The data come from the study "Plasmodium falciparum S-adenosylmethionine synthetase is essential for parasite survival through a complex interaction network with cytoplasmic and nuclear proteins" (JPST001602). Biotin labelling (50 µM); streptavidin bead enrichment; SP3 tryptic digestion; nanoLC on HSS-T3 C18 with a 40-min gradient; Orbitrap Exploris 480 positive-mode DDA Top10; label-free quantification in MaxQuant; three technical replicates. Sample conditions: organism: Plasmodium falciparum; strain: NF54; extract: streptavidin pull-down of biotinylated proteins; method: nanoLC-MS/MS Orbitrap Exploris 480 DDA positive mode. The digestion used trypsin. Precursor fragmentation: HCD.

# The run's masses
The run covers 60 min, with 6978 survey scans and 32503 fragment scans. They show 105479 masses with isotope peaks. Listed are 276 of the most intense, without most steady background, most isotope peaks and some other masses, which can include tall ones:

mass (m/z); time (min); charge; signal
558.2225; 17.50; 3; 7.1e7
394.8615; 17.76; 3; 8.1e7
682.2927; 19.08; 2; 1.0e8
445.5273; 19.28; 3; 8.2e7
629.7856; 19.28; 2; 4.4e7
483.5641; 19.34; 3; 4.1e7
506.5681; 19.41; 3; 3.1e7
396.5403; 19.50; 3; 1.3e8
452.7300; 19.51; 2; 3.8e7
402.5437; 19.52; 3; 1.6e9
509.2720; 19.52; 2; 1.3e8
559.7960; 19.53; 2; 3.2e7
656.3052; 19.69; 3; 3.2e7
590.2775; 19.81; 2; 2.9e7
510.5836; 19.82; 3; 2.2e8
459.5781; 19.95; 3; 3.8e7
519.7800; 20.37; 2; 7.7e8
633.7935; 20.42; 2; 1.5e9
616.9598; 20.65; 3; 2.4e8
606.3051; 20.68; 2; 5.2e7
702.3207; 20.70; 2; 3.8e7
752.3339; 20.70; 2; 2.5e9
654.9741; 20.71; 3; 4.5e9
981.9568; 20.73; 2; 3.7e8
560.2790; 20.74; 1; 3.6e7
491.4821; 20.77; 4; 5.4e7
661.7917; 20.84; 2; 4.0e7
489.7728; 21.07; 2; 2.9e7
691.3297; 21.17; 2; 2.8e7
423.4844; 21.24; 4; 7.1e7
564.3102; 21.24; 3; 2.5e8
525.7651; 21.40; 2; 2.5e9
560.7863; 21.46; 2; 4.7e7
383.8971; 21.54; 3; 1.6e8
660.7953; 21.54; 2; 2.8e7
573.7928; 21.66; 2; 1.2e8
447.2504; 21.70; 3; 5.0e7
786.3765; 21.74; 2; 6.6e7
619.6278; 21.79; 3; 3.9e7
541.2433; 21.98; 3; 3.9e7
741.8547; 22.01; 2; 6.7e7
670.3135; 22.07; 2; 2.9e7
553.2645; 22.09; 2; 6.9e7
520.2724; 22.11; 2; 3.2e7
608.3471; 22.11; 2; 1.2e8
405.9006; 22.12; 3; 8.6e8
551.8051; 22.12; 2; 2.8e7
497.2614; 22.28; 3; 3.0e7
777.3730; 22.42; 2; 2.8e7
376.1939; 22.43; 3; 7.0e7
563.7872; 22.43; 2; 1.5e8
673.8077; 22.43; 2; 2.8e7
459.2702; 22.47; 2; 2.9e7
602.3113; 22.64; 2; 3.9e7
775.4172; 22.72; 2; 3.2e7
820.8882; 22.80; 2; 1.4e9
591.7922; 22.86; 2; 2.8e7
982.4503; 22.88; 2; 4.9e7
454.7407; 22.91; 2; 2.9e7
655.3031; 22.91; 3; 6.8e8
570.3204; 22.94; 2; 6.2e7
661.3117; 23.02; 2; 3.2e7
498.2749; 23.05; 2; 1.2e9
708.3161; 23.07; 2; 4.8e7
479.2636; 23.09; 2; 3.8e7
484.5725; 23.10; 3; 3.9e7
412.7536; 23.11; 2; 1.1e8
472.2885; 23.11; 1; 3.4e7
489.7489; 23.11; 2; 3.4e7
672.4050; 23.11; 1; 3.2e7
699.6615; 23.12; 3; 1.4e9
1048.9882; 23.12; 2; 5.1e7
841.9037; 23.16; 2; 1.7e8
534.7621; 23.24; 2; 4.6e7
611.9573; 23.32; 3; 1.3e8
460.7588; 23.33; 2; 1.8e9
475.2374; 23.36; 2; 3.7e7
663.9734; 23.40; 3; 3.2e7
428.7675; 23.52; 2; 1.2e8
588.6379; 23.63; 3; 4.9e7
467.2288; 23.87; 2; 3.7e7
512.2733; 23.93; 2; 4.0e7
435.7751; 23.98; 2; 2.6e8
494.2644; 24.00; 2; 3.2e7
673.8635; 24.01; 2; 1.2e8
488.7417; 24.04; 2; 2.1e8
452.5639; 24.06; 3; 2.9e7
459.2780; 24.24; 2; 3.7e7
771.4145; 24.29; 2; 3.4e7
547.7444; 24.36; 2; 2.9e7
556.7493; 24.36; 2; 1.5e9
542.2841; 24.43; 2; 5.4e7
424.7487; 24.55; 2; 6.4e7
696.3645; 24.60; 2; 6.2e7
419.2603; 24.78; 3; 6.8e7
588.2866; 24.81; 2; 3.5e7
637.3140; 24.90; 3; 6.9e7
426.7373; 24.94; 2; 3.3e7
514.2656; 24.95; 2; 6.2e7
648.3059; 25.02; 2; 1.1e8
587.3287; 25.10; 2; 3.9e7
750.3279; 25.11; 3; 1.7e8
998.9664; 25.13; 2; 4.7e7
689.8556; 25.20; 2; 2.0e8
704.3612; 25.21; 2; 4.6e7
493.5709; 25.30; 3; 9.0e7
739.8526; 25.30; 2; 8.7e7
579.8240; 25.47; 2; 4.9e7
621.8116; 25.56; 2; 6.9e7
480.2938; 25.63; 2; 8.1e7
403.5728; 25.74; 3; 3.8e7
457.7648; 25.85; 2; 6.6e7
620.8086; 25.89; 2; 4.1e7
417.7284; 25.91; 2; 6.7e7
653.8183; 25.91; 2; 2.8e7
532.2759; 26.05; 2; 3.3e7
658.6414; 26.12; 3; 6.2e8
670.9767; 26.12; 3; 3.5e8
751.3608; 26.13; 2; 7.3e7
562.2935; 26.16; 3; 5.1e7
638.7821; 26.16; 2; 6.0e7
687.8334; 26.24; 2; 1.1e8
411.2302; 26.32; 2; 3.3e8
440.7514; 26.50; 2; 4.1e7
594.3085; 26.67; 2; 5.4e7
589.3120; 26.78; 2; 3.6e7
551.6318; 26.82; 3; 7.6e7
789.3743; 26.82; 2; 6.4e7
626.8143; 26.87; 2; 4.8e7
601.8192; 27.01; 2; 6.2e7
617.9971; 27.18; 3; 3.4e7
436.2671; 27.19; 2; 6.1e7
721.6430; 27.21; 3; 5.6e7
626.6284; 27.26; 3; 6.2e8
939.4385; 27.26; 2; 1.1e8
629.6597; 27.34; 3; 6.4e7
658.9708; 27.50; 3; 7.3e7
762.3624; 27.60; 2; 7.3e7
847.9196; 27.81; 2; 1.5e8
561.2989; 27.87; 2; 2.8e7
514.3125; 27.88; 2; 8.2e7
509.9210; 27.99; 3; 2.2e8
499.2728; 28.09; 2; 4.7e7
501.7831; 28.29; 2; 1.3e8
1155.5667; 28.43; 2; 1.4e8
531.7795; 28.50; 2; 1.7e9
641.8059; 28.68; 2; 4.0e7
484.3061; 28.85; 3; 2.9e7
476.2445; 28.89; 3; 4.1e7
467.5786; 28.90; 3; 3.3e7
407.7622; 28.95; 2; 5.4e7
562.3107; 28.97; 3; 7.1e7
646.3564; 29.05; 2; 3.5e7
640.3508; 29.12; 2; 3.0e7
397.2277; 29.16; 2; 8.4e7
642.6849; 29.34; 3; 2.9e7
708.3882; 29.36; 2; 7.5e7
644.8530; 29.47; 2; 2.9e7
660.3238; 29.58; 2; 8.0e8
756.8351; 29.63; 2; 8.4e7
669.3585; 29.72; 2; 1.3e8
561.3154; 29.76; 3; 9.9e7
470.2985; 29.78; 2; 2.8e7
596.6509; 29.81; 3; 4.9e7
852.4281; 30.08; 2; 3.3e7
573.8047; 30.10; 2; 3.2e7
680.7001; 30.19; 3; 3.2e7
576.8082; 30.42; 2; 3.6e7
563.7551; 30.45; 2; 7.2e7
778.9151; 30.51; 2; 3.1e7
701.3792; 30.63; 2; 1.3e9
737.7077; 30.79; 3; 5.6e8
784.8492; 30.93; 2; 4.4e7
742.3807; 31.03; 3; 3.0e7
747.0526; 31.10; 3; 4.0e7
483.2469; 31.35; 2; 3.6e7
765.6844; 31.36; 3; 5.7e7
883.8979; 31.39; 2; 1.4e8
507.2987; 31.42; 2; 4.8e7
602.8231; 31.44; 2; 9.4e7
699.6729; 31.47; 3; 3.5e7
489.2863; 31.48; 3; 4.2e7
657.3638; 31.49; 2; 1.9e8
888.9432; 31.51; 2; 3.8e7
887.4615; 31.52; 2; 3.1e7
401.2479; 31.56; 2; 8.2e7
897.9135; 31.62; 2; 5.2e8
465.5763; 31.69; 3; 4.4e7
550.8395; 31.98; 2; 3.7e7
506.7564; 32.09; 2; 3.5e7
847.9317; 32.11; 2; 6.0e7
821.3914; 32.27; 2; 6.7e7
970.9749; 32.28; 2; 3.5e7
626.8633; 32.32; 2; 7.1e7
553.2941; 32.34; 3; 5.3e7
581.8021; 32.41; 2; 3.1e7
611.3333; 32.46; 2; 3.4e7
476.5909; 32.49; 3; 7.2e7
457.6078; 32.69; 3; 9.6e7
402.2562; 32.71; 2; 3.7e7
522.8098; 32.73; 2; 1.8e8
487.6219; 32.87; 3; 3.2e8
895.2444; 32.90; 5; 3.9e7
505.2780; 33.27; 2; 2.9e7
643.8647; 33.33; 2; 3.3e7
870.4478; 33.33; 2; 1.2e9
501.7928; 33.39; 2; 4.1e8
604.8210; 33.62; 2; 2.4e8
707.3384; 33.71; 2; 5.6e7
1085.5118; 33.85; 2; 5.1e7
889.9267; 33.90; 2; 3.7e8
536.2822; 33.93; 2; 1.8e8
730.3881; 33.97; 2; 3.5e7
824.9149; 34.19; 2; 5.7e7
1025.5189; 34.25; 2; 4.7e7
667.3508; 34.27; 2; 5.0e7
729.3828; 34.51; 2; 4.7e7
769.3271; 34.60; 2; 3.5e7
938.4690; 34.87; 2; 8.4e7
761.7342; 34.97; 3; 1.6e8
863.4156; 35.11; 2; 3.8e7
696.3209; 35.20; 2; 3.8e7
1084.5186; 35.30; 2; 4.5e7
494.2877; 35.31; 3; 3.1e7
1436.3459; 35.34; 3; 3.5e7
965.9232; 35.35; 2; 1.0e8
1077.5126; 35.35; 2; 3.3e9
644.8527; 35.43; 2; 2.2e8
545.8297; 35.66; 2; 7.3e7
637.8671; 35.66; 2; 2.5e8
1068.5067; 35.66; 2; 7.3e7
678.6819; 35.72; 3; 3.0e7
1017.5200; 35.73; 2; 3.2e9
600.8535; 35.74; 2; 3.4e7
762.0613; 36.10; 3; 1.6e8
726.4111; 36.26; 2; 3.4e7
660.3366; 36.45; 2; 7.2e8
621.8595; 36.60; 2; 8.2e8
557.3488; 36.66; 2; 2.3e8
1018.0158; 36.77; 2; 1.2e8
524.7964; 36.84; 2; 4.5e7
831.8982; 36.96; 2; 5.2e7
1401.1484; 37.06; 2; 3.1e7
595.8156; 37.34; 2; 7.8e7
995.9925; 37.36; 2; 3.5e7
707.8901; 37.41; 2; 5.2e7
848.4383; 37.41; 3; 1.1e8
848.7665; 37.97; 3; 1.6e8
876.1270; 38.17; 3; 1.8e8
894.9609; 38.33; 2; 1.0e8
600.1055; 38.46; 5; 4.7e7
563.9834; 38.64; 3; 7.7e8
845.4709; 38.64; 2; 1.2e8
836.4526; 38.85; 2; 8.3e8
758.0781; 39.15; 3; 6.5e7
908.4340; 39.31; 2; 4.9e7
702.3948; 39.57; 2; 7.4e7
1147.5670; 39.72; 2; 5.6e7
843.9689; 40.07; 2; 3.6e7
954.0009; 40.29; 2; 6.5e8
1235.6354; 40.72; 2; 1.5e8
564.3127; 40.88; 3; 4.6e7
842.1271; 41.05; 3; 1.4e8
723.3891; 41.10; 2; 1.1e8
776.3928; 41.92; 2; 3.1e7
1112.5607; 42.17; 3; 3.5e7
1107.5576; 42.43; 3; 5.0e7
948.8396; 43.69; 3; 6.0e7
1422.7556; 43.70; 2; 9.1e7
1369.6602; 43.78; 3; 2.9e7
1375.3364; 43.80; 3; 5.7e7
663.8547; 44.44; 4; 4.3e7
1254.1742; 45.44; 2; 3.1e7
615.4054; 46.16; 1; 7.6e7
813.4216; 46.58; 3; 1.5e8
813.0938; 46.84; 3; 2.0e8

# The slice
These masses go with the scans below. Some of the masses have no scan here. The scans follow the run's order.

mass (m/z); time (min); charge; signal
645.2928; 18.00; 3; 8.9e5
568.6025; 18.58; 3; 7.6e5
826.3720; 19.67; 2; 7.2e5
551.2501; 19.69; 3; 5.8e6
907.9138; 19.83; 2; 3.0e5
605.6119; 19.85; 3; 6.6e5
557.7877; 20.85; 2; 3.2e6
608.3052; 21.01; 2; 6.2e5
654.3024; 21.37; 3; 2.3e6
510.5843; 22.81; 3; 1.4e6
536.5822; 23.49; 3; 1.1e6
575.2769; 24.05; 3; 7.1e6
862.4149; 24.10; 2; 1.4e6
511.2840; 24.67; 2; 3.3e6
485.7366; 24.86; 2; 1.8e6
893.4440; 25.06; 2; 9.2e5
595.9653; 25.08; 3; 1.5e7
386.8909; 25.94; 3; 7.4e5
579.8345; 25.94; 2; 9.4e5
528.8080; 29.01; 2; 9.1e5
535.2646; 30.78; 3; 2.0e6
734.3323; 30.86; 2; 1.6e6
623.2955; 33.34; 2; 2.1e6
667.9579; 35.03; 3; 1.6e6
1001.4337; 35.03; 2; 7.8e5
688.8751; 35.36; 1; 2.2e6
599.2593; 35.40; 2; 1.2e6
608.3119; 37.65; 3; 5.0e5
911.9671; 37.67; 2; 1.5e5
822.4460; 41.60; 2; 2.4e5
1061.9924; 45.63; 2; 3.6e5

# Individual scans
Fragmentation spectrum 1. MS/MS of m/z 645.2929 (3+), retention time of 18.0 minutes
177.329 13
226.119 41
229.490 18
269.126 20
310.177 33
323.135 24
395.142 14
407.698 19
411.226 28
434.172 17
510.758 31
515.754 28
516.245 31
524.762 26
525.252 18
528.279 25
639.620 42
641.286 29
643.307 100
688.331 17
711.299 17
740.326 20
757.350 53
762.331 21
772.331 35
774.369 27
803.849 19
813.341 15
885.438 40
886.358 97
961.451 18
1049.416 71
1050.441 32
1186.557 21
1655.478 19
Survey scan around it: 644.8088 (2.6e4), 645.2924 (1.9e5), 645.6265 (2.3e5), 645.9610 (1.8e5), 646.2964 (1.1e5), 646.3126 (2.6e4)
Possible sequences:
- ERIEDNKYNMDDTYK 99%
Peak identities: y2 at 310.177, y3 at 411.226, y5 at 641.286, y6 at 772.331, y7 at 886.358, y8 at 1049.416, b4 at 528.279, b5 at 643.307, b6 at 757.350, b7 at 885.438, b8^2 at 524.762, b12^2 at 762.331, b2-NH3 at 269.126, b6-NH3 at 740.326, b8-H2O^2 at 515.754, b8-NH3^2 at 516.245, b13-H2O^2 at 803.849, parent-NH3^3 at 639.620

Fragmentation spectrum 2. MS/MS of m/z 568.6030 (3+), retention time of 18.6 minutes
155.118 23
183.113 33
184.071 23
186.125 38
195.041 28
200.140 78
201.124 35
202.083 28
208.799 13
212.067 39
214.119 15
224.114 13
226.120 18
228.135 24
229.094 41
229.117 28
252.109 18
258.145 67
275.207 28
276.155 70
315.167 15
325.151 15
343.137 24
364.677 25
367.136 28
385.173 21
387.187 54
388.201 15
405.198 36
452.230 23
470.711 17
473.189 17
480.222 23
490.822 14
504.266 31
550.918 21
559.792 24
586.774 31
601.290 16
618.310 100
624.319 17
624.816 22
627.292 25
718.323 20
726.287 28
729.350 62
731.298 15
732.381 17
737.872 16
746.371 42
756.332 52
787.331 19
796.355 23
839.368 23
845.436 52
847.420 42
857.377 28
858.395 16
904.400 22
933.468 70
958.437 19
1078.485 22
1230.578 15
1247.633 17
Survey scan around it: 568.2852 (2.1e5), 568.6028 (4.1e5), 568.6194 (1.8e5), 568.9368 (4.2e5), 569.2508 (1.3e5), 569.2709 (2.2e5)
Possible sequences:
- LDNHFETTQNVEEK 99%
Peak identities: y2 at 276.155, y3 at 405.198, y4 at 504.266, y5 at 618.310, y6 at 746.371, y7 at 847.420, b2 at 229.117, b4 at 480.222, b5 at 627.292, b6 at 756.332, b7 at 857.377, b8 at 958.437, y2-H2O at 258.145, y3-H2O at 387.187, y5-NH3 at 601.290, y6-NH3 at 729.350, y6-H2O^2 at 364.677, y13-NH3^2 at 787.331, b3-H2O at 325.151, b7-H2O at 839.368, b8-H2O^2 at 470.711, a2 at 201.124, a3 at 315.167, internal-NV-CO at 186.125, internal-NV at 214.119, internal-NH-CO at 224.114, internal-NH at 252.109, internal-DNH at 367.136

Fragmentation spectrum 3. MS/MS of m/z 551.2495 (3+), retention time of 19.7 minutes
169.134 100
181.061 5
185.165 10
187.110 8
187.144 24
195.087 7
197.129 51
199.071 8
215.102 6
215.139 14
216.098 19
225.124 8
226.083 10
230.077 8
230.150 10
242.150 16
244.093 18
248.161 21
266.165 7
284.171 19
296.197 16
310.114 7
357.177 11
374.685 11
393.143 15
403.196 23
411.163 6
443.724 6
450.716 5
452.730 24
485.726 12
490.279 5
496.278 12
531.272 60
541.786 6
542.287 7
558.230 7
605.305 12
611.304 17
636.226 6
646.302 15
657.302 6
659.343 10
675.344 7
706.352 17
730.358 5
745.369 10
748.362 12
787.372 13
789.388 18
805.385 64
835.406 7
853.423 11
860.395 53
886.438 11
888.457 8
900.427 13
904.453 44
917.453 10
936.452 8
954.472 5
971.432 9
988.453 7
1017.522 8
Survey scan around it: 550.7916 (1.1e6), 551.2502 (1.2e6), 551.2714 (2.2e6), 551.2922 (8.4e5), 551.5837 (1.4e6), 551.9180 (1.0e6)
Possible sequences:
- NEYNDVQNDYIHK 90%
Peak identities: y2 at 284.171, y5 at 675.344, y6 at 789.388, y7 at 917.453, b2 at 244.093, b5 at 636.226, y7-NH3 at 900.427, y7-NH3^2 at 450.716, b2-H2O at 226.083, a2 at 216.098
Probable co-eluting peptide: IQDVDPVC(cam)R [z=2] - b2 at 242.150, b3 at 357.177, y4 at 531.272, y5 at 646.302, y6 at 745.369, y7 at 860.395, y8 at 988.453

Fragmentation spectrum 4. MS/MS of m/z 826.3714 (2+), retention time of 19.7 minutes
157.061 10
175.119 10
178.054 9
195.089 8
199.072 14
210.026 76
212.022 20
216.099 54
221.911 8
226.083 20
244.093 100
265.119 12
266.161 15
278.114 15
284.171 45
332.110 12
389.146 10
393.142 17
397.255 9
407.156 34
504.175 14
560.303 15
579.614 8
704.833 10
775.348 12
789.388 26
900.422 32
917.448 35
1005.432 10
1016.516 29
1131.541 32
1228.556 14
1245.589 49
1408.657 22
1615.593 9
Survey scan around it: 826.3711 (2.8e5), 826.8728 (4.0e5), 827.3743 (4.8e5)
The same neutral mass as scan 3, at another charge and at about the same time. The peaks in common include scan 3's b2, y2, y6 and y7.
Possible sequences:
- NEYNDVQNDYIHK 99%
Peak identities: y2 at 284.171, y3 at 397.255, y6 at 789.388, y7 at 917.448, y8 at 1016.516, y9 at 1131.541, y10 at 1245.589, y11 at 1408.657, y11^2 at 704.833, b2 at 244.093, b3 at 407.156, y2-H2O at 266.161, y7-NH3 at 900.422, y10-NH3 at 1228.556, b2-H2O at 226.083, b3-H2O at 389.146, b4-NH3 at 504.175, a2 at 216.099, internal-YN at 278.114, internal-YND at 393.142

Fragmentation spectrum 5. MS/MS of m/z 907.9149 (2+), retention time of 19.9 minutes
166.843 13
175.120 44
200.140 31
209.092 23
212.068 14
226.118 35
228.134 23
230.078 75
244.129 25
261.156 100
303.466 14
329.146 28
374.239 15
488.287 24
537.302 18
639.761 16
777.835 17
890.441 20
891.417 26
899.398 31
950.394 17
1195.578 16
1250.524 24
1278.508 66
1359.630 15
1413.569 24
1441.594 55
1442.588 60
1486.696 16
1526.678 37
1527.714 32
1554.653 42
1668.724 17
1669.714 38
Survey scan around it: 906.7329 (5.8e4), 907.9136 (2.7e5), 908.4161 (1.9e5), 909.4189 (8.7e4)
Possible sequences:
- DNVYEERENEYINK 90%
Peak identities: y2 at 261.156, y3 at 374.239, y4 at 537.302, y11 at 1486.696, b2 at 230.078, b3 at 329.146, b10 at 1278.508, b10^2 at 639.761, b11 at 1441.594, b12 at 1554.653, b12^2 at 777.835, b13 at 1668.724, y2-NH3 at 244.129, y7-H2O at 891.417, b2-H2O at 212.068, a10 at 1250.524, a12 at 1526.678, parent-NH3^2 at 899.398, internal-IN-CO at 200.140, internal-IN at 228.134, b11 13C at 1442.588

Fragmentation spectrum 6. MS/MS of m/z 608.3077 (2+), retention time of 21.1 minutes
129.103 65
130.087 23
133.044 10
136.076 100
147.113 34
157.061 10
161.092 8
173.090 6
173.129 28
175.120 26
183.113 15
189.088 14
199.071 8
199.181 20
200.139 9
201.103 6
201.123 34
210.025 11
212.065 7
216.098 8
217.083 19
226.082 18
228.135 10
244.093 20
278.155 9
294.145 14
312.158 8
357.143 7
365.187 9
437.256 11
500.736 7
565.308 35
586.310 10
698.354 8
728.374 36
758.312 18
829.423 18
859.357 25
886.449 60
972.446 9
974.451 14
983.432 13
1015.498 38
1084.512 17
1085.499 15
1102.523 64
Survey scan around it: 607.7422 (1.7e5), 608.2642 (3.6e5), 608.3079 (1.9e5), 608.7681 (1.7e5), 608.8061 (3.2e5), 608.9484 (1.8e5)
Possible sequences:
- ISEGTYGAVYR 99%
Peak identities: y1 at 175.120, y3 at 437.256, y5 at 565.308, y6 at 728.374, y7 at 829.423, y8 at 886.449, y9 at 1015.498, y10 at 1102.523, b2 at 201.123, y10-H2O at 1084.512, y10-NH3 at 1085.499, b2-H2O at 183.113, b3-H2O at 312.158, a2 at 173.129, internal-SE-CO at 189.088, internal-SE-H2O at 199.071, internal-SE at 217.083, internal-GAV at 228.135, immonium Y at 136.076

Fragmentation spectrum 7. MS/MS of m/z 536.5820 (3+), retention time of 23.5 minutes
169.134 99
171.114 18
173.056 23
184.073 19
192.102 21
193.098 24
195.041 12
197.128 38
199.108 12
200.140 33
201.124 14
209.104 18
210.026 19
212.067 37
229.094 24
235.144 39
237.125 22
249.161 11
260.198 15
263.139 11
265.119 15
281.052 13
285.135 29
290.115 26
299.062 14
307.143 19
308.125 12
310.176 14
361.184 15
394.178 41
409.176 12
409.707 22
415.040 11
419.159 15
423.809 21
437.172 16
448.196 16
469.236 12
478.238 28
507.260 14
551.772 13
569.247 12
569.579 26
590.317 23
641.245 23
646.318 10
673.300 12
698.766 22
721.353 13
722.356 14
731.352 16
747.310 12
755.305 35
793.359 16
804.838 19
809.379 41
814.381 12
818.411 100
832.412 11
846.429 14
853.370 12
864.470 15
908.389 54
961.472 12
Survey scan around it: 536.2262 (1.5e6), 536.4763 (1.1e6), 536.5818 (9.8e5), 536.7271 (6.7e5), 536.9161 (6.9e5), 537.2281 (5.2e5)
Possible sequences:
- NNNYFHPMSDQIK 99%
Peak identities: y2 at 260.198, y5 at 590.317, y6 at 721.353, y6^2 at 361.184, y7 at 818.411, y7^2 at 409.707, y8^2 at 478.238, y9^2 at 551.772, b2 at 229.094, y8-H2O^2 at 469.236, b2-NH3 at 212.067, internal-YFH at 448.196

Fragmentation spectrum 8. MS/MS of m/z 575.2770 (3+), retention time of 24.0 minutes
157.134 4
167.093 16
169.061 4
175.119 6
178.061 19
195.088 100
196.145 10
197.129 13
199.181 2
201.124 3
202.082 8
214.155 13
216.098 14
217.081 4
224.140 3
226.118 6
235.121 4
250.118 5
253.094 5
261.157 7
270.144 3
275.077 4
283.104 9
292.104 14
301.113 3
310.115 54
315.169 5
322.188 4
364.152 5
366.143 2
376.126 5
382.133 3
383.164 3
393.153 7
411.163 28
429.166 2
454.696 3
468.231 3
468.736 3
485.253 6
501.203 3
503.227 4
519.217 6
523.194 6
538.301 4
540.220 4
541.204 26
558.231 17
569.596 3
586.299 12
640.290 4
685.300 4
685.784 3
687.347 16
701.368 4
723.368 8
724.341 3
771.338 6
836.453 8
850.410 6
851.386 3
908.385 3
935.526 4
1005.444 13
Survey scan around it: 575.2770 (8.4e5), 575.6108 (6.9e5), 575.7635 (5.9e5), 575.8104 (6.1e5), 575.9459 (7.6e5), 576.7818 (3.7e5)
Possible sequences:
- QILSNYPHMSYENK 90%
Peak identities: y2 at 261.157, y5 at 640.290, y6 at 771.338, y7 at 908.385, y7^2 at 454.696, y8 at 1005.444, y8^2 at 503.227, y11^2 at 685.300, b2-H2O at 224.140, b5-H2O at 538.301, b6-H2O at 701.368, b8-NH3^2 at 468.736, a2 at 214.155, parent-NH3^3 at 569.596
Probable co-eluting peptide: EGNYTTYFR [z=2] - y1 at 175.119, b3 at 301.113, y2 at 322.188, y3 at 485.253, y4 at 586.299, y5 at 687.347, y6 at 850.410

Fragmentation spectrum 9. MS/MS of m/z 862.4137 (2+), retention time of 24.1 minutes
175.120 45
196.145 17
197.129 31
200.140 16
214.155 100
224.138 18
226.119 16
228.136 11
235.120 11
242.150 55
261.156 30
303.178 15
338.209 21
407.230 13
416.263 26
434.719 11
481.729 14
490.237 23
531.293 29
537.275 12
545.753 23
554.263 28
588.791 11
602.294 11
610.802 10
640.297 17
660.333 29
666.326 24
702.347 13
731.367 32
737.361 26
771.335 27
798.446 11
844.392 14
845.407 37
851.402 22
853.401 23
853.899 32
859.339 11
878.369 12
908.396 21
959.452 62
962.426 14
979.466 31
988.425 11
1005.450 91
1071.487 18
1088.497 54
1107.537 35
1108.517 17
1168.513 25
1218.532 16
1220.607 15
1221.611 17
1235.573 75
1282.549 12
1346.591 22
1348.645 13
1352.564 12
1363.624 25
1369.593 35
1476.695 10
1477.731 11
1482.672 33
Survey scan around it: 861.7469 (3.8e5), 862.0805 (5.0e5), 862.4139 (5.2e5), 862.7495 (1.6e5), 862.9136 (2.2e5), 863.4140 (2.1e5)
The same neutral mass as scan 8, at another charge and at about the same time. The peaks in common include that scan's y2, y5, y6, y7 and y8.
Possible sequences:
- QILSNYPHMSYENK 99%
Peak identities: y2 at 261.156, y5 at 640.297, y6 at 771.335, y7 at 908.396, y8 at 1005.450, y9 at 1168.513, y10 at 1282.549, y11 at 1369.593, y12 at 1482.672, b2 at 242.150, y8-NH3 at 988.425, y11-NH3 at 1352.564, b2-H2O at 224.138, b3-NH3 at 338.209, b6-NH3 at 702.347, a2 at 214.155, parent-H2O^2 at 853.401, parent-NH3^2 at 853.899
Probable co-eluting peptide: GTQLHEANQQLQFENNAEDLQR [z=3] - y1 at 175.120, y2 at 303.178, y3 at 416.263, y4 at 531.293, y5 at 660.333, b6 at 666.326, y6 at 731.367, b7 at 737.361, b8 at 851.402, y8 at 959.452, b9 at 979.466, y9 at 1088.497, b11 at 1220.607, y10 at 1235.573, y11 at 1363.624

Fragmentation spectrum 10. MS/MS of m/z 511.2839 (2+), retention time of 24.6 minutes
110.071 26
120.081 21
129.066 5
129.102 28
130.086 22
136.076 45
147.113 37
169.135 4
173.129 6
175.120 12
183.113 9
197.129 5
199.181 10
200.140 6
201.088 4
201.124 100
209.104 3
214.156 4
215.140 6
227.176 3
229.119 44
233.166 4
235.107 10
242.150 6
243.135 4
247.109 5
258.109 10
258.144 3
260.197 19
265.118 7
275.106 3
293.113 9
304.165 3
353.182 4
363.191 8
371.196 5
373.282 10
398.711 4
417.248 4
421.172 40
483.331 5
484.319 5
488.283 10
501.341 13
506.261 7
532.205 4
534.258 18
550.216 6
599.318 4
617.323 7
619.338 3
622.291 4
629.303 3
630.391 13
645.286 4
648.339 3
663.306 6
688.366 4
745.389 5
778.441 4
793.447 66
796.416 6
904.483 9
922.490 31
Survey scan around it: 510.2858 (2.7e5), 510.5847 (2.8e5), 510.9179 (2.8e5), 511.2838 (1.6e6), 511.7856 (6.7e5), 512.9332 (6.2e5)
Possible sequences:
- VEYEQIIK 99%
Peak identities: y1 at 147.113, y2 at 260.197, y3 at 373.282, y4 at 501.341, y6 at 793.447, y7 at 922.490, b2 at 229.119, y1-H2O at 129.102, y1-NH3 at 130.086, y4-H2O at 483.331, y4-NH3 at 484.319, y7-H2O at 904.483, a2 at 201.124, internal-II-CO at 199.181, internal-QI-CO at 214.156, internal-II at 227.176, internal-QI at 242.150, internal-EQ at 258.109, internal-EY-CO at 265.118, internal-EY-H2O at 275.106, internal-EY at 293.113, internal-EQI-H2O at 353.182, internal-EQI at 371.196, internal-YEQ at 421.172, internal-YEQI at 534.258, internal-EYEQ at 550.216, immonium Y at 136.076

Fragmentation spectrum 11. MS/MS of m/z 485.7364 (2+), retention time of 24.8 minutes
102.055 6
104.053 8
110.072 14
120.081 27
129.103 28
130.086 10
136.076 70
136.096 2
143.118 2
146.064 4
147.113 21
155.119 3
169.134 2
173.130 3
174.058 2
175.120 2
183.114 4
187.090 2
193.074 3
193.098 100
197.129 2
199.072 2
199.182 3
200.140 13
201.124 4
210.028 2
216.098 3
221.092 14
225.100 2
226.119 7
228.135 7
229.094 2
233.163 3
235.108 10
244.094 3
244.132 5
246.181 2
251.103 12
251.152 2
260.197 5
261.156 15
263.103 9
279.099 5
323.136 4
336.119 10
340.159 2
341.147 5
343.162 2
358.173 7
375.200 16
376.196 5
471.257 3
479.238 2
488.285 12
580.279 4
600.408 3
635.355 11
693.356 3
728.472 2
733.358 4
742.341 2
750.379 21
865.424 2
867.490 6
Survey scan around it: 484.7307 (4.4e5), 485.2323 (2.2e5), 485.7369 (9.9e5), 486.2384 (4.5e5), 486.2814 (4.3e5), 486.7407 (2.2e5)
Possible sequences:
- GYDFLNNK 99%
Peak identities: y1 at 147.113, y2 at 261.156, y3 at 375.200, y4 at 488.285, y5 at 635.355, y6 at 750.379, b2 at 221.092, b3 at 336.119, y1-H2O at 129.103, y1-NH3 at 130.086, y2-NH3 at 244.132, y3-NH3 at 358.173, y4-NH3 at 471.257, y6-NH3 at 733.358, a2 at 193.098, internal-LN-CO at 200.140, internal-LN at 228.135, internal-NN at 229.094, internal-DF-CO at 235.108, internal-YD-CO at 251.103, internal-DF at 263.103, internal-YD at 279.099, immonium F at 120.081, immonium Y at 136.076

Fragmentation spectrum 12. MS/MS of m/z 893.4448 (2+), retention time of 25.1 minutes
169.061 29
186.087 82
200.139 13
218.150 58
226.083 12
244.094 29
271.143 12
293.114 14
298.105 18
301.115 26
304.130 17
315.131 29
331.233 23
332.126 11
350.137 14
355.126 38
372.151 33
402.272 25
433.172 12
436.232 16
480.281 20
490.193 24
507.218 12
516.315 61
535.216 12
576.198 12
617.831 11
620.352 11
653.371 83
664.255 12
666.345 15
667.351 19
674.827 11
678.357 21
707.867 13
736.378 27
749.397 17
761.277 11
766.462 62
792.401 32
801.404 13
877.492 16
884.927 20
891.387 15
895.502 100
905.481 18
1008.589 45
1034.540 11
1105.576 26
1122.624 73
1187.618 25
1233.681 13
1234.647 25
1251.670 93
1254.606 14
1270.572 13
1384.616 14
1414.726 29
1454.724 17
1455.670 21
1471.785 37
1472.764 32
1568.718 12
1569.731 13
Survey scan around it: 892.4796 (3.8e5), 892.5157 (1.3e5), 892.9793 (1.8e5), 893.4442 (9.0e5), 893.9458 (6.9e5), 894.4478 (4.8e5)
Possible sequences:
- ANEGYENIELHNALAK 99%
Peak identities: y2 at 218.150, y3 at 331.233, y4 at 402.272, y5 at 516.315, y6 at 653.371, y7 at 766.462, y8 at 895.502, y9 at 1008.589, y10 at 1122.624, y11 at 1251.670, y12 at 1414.726, y12^2 at 707.867, y13^2 at 736.378, b2 at 186.087, b3 at 315.131, b4 at 372.151, b5 at 535.216, b6 at 664.255, b8 at 891.387, b11 at 1270.572, b12 at 1384.616, b13 at 1455.670, b14 at 1568.718, y2-H2O at 200.139, y8-H2O at 877.492, y11-NH3 at 1234.647, y11-NH3^2 at 617.831, y13-NH3 at 1454.724, y14-NH3^2 at 792.401, b2-NH3 at 169.061, b3-NH3 at 298.105, b4-NH3 at 355.126, b7-NH3 at 761.277, a5 at 507.218, parent-NH3^2 at 884.927, internal-NE-H2O at 226.083, internal-NE at 244.094, internal-YE at 293.114, internal-NEG at 301.115, internal-EGY-H2O at 332.126, internal-EGY at 350.137, internal-LHNA at 436.232, b14 13C at 1569.731

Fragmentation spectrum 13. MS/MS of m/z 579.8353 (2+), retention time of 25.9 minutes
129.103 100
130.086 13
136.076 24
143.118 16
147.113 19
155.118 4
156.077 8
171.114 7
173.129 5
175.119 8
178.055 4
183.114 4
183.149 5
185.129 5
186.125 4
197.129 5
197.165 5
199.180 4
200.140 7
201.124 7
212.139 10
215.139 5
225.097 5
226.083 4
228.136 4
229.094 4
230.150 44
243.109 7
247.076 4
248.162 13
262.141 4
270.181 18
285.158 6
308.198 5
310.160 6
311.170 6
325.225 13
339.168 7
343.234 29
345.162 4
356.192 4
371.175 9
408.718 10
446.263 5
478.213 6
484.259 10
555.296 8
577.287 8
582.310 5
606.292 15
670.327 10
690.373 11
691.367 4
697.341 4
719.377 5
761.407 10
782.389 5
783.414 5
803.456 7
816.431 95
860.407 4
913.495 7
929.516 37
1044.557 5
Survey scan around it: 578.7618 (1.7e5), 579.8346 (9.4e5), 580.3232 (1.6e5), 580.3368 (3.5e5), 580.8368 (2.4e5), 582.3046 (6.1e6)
Possible sequences:
- TKLPIC(cam)LADK 99%
Peak identities: y1 at 147.113, y2 at 262.141, y4 at 446.263, y5 at 606.292, y6 at 719.377, y7 at 816.431, y7^2 at 408.718, y8 at 929.516, b2 at 230.150, b3 at 343.234, y1-H2O at 129.103, y1-NH3 at 130.086, b2-H2O at 212.139, b3-H2O at 325.225, internal-LA at 185.129, internal-C(cam)LA at 345.162, internal-PIC(cam) at 371.175, internal-LPIC(cam) at 484.259, internal-PIC(cam)LA at 555.296, internal-PIC(cam)LAD at 670.327

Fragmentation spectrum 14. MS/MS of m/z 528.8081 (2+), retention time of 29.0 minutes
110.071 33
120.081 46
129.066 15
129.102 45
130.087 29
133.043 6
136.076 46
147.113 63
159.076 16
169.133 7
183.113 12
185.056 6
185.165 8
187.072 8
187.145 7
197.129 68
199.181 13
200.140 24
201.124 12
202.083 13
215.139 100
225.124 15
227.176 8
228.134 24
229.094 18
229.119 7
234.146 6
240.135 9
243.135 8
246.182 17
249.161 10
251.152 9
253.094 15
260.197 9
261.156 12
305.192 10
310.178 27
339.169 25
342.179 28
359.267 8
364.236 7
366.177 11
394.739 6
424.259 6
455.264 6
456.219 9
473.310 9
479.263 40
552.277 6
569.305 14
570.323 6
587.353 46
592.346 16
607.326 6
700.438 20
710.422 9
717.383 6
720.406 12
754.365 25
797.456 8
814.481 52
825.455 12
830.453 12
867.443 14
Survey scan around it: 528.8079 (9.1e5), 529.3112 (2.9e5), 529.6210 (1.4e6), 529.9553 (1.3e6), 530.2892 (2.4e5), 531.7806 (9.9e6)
Possible sequences:
- EININNIVK 99%
Peak identities: y1 at 147.113, y2 at 246.182, y3 at 359.267, y4 at 473.310, y5 at 587.353, y6 at 700.438, y7 at 814.481, b2 at 243.135, y1-H2O at 129.102, y1-NH3 at 130.087, y5-NH3 at 570.323, y7-NH3 at 797.456, b2-H2O at 225.124, b3-H2O at 339.169, a2 at 215.139, internal-NIN at 342.179, internal-ININ at 455.264, internal-NINN at 456.219
Probable co-eluting peptide: ILHDIQLDDTIYK [z=3] - b2 at 227.176, y2 at 310.178, b3 at 364.236, b4 at 479.263, b5 at 592.346, b6 at 720.406, y6 at 754.365, y7 at 867.443

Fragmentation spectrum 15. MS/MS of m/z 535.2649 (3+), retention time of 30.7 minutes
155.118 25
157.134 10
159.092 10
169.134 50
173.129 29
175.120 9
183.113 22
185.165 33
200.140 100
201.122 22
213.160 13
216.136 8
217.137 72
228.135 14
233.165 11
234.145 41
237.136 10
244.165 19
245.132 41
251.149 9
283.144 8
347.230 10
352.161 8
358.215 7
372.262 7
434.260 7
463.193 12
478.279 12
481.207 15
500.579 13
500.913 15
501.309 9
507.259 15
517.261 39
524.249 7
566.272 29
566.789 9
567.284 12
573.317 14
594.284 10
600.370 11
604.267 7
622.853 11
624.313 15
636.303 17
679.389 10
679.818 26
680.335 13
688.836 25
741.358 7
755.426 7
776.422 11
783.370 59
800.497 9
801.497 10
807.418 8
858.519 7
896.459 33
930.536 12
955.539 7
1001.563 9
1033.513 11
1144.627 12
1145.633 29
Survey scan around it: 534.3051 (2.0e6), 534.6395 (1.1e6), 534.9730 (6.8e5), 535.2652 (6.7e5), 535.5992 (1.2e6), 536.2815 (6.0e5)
Possible sequences:
- NIEDVHIFEC(cam)ISK 99%
Peak identities: y2 at 234.145, y3 at 347.230, y4 at 507.259, y5 at 636.303, y6 at 783.370, y7 at 896.459, y8 at 1033.513, y8^2 at 517.261, y9^2 at 566.789, y10^2 at 624.313, y11^2 at 688.836, b2 at 228.135, y2-H2O at 216.136, y4-H2O^2 at 245.132, y11-H2O^2 at 679.818, a2 at 200.140, internal-DVH at 352.161, internal-EDVH at 481.207
Probable co-eluting peptide: IMLVGSAESLVEKPK [z=3] - y2 at 244.165, b3 at 358.215, y3 at 372.262, y5 at 600.370, y11 at 1144.627

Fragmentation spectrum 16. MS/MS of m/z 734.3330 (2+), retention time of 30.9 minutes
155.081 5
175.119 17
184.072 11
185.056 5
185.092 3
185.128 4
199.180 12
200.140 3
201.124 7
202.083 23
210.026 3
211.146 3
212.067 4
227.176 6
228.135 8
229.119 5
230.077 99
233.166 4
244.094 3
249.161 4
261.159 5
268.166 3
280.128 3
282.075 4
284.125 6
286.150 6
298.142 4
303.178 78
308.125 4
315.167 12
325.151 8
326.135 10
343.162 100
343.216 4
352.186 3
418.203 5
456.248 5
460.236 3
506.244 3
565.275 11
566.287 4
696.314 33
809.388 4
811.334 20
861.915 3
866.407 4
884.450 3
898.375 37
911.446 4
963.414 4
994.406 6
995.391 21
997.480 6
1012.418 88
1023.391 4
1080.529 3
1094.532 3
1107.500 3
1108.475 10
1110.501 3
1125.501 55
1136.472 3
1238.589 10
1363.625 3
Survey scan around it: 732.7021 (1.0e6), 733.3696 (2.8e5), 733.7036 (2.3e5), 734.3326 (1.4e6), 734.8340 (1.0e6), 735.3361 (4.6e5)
Possible sequences:
- NDLLNSDMFDQR 99%
Peak identities: y1 at 175.119, y2 at 303.178, y3 at 418.203, y4 at 565.275, y5 at 696.314, y6 at 811.334, y7 at 898.375, y8 at 1012.418, y9 at 1125.501, y10 at 1238.589, b2 at 230.077, b3 at 343.162, b4 at 456.248, y2-NH3 at 286.150, y8-H2O at 994.406, y8-NH3 at 995.391, y9-H2O at 1107.500, y9-NH3 at 1108.475, b2-H2O at 212.067, b3-H2O at 325.151, b3-NH3 at 326.135, a2 at 202.083, a3 at 315.167, internal-LL-CO at 199.180, internal-LN-CO at 200.140, internal-DL-CO at 201.124, internal-LL at 227.176, internal-LN at 228.135, internal-DL at 229.119, internal-DQ at 244.094

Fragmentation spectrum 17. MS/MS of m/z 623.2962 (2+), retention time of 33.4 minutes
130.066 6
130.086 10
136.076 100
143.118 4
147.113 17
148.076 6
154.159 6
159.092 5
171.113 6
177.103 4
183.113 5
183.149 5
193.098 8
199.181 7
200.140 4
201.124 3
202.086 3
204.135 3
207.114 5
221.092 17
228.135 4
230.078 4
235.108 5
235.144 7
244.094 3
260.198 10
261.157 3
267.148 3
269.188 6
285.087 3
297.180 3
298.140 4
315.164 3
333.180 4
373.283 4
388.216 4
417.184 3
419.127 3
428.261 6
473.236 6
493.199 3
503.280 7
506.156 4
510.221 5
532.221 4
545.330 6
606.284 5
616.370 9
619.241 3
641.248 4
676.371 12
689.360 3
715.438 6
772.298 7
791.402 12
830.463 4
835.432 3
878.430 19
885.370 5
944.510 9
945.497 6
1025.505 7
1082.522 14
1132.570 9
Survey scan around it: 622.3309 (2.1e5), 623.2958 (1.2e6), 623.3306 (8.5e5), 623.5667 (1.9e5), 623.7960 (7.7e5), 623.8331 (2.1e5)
Possible sequences:
- YGFSDMGDIIK 99%
Peak identities: y1 at 147.113, y2 at 260.198, y3 at 373.283, y5 at 545.330, y6 at 676.371, y7 at 791.402, y8 at 878.430, y9 at 1025.505, y10 at 1082.522, b2 at 221.092, y1-NH3 at 130.086, a2 at 193.098, internal-FS-CO at 207.114, internal-FS at 235.108, internal-MGDI at 417.184, internal-DMGD at 419.127, immonium Y at 136.076

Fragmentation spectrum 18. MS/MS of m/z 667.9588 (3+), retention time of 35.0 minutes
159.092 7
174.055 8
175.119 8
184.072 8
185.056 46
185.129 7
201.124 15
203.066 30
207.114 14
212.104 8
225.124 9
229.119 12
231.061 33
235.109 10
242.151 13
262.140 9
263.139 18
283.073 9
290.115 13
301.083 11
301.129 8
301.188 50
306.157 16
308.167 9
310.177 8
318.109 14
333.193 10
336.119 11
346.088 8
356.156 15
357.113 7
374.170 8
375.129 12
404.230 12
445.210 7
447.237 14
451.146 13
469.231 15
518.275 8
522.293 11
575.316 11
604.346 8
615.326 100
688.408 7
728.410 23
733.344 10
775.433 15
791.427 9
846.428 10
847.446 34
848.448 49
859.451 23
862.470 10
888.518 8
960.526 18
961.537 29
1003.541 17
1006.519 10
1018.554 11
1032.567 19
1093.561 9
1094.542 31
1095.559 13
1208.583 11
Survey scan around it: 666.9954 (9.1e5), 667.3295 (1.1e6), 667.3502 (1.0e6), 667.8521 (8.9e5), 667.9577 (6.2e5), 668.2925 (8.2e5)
Possible sequences:
- DDDGYDLDSFMIPAHYK 99%
Peak identities: y2 at 310.177, y3 at 447.237, y4 at 518.275, y5 at 615.326, y5^2 at 308.167, y6 at 728.410, y7 at 859.451, y8 at 1006.519, y9 at 1093.561, y10 at 1208.583, b2 at 231.061, b3 at 346.088, a2 at 203.066, internal-PAH at 306.157, internal-DGY at 336.119, internal-DDGY at 451.146

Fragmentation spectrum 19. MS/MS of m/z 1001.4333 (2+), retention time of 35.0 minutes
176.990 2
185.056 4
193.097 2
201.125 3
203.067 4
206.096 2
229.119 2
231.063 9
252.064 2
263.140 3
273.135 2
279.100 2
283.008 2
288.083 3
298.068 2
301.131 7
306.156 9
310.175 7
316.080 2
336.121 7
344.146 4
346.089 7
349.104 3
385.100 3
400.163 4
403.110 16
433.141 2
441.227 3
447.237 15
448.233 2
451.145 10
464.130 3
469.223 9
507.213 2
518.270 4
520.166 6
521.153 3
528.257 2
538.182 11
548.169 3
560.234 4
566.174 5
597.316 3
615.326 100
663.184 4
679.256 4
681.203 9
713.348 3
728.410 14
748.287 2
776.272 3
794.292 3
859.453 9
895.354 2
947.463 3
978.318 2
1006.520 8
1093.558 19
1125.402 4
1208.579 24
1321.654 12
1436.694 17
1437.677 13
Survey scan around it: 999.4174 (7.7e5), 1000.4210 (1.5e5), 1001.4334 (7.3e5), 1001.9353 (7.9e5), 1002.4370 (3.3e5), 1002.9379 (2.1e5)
The same neutral mass as scan 18, in a different charge state and at about the same time. The peaks in common include that scan's y3, y4, y5, y6, y7, y8, y9 and y10.
Possible sequences:
- DDDGYDLDSFMIPAHYK 99%
Peak identities: y2 at 310.175, y3 at 447.237, y4 at 518.270, y5 at 615.326, y6 at 728.410, y7 at 859.453, y8 at 1006.520, y9 at 1093.558, y10 at 1208.579, y11 at 1321.654, y12 at 1436.694, b2 at 231.063, b3 at 346.089, b4 at 403.110, b5 at 566.174, b6 at 681.203, b7 at 794.292, b4-H2O at 385.100, b5-H2O at 548.169, b6-H2O at 663.184, b7-H2O at 776.272, b10-H2O at 1125.402, a2 at 203.067, a5 at 538.182, internal-DL-CO at 201.125, internal-DL at 229.119, internal-HY-CO at 273.135, internal-YD at 279.100, internal-DDG at 288.083, internal-HY at 301.131, internal-PAH at 306.156, internal-DGY at 336.121, internal-DLD at 344.146, internal-DDGY at 451.145, internal-PAHY at 469.223, internal-YDLD at 507.213

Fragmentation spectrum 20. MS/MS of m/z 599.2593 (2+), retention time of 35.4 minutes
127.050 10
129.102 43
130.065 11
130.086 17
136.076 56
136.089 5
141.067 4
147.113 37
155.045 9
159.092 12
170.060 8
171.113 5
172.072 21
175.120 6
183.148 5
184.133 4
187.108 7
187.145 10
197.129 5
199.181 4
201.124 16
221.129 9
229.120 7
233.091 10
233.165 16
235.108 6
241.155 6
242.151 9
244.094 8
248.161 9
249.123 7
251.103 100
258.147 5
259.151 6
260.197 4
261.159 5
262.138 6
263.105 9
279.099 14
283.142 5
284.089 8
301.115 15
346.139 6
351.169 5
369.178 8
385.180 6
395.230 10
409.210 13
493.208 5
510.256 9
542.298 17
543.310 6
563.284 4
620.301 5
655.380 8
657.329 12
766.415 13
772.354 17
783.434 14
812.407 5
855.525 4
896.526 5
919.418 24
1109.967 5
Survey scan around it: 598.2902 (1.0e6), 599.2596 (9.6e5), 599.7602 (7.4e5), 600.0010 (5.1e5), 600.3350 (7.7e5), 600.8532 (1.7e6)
Possible sequences:
- DYFDFTFDK 99%
Peak identities: y1 at 147.113, y2 at 262.138, y3 at 409.210, y4 at 510.256, y5 at 657.329, y6 at 772.354, y7 at 919.418, b2 at 279.099, y1-H2O at 129.102, y1-NH3 at 130.086, a2 at 251.103, internal-FT-CO at 221.129, internal-FD-CO at 235.108, internal-FT at 249.123, internal-FD at 263.105, immonium Y at 136.076

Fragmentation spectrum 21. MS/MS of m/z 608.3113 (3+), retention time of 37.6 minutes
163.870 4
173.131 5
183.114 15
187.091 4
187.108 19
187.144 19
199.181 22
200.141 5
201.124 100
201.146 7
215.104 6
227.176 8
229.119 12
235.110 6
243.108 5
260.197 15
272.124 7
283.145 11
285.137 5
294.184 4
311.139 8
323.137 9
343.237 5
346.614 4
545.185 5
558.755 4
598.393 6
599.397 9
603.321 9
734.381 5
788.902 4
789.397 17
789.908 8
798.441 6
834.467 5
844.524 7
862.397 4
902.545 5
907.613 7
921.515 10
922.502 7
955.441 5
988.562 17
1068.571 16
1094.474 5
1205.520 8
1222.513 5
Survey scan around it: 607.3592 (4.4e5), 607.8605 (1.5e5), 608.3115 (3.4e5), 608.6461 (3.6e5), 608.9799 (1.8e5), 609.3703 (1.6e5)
Possible sequences:
- DLQNFHFSFDQAIIK 99%
Peak identities: y2 at 260.197, y3^2 at 187.144, y7 at 834.467, y8 at 921.515, y9 at 1068.571, y10^2 at 603.321, b2 at 229.119, y13-H2O^2 at 788.902, y13-NH3^2 at 789.397, a2 at 201.124, internal-II-CO at 199.181, internal-II at 227.176, internal-FS at 235.110, internal-QN at 243.108, internal-FH at 285.137

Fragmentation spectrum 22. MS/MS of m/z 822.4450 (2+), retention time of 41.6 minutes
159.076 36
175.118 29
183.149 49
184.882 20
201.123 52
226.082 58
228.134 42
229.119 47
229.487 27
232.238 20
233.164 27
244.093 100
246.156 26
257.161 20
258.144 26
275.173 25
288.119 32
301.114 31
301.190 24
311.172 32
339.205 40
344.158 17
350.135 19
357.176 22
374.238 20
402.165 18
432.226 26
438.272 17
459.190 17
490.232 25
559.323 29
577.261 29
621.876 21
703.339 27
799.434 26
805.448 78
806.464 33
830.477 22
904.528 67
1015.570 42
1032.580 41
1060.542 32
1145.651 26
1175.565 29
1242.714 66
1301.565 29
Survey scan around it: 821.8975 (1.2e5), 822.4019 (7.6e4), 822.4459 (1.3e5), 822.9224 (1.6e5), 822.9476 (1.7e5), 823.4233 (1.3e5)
Possible sequences:
- TGENPLQVFVNAVQK 99%
Peak identities: y2 at 275.173, y3 at 374.238, y5 at 559.323, y7 at 805.448, y8 at 904.528, y9 at 1032.580, y10 at 1145.651, y11 at 1242.714, y11^2 at 621.876, b2 at 159.076, b3 at 288.119, b4 at 402.165, y2-H2O at 257.161, y2-NH3 at 258.144, y9-NH3 at 1015.570, internal-GEN at 301.114, internal-PLQ at 339.205, internal-FVNA at 432.226, internal-PLQV at 438.272

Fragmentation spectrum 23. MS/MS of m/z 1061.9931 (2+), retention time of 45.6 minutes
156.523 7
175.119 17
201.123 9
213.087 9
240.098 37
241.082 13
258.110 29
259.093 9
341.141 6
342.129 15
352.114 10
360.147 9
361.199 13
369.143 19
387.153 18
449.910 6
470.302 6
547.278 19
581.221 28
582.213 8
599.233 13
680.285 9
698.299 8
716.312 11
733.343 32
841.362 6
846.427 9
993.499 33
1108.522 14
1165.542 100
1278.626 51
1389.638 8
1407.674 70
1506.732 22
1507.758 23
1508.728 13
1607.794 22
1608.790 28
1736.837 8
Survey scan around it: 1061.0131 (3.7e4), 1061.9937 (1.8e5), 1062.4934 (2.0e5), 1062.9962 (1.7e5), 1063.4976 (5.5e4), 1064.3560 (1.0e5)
Possible sequences:
- EQEETVEIGDFLGEWWR 99%
Peak identities: y1 at 175.119, y2 at 361.199, y3 at 547.278, y5 at 733.343, y6 at 846.427, y7 at 993.499, y8 at 1108.522, y9 at 1165.542, y10 at 1278.626, y11 at 1407.674, y12 at 1506.732, y13 at 1607.794, y14 at 1736.837, b2 at 258.110, b3 at 387.153, b6 at 716.312, b2-H2O at 240.098, b2-NH3 at 241.082, b3-H2O at 369.143, b5-H2O at 599.233, b6-H2O at 698.299, internal-TV at 201.123, internal-EE at 259.093, y13 13C at 1608.790

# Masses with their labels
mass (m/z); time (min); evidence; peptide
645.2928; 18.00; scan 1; ERIEDNKYNMDDTYK
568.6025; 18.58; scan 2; LDNHFETTQNVEEK
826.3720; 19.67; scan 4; NEYNDVQNDYIHK
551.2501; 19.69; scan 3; NEYNDVQNDYIHK
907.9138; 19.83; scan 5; DNVYEERENEYINK
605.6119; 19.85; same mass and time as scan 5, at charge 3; DNVYEERENEYINK
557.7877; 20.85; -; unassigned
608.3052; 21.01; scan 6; ISEGTYGAVYR
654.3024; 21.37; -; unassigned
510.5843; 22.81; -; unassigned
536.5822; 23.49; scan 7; NNNYFHPMSDQIK
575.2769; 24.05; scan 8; QILSNYPHMSYENK
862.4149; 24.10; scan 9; QILSNYPHMSYENK
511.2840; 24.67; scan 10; VEYEQIIK
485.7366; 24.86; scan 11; GYDFLNNK
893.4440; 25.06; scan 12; ANEGYENIELHNALAK
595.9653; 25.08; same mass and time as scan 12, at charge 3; ANEGYENIELHNALAK
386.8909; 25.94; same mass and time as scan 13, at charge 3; TKLPIC(cam)LADK
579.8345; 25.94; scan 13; TKLPIC(cam)LADK
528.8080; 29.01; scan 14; EININNIVK
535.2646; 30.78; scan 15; NIEDVHIFEC(cam)ISK
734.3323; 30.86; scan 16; NDLLNSDMFDQR
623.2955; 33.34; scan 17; YGFSDMGDIIK
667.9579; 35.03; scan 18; DDDGYDLDSFMIPAHYK
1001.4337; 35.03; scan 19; DDDGYDLDSFMIPAHYK
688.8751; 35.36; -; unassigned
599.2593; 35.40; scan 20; DYFDFTFDK
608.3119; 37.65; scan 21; DLQNFHFSFDQAIIK
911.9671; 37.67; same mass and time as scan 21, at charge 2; DLQNFHFSFDQAIIK
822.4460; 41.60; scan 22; TGENPLQVFVNAVQK
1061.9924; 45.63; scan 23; EQEETVEIGDFLGEWWR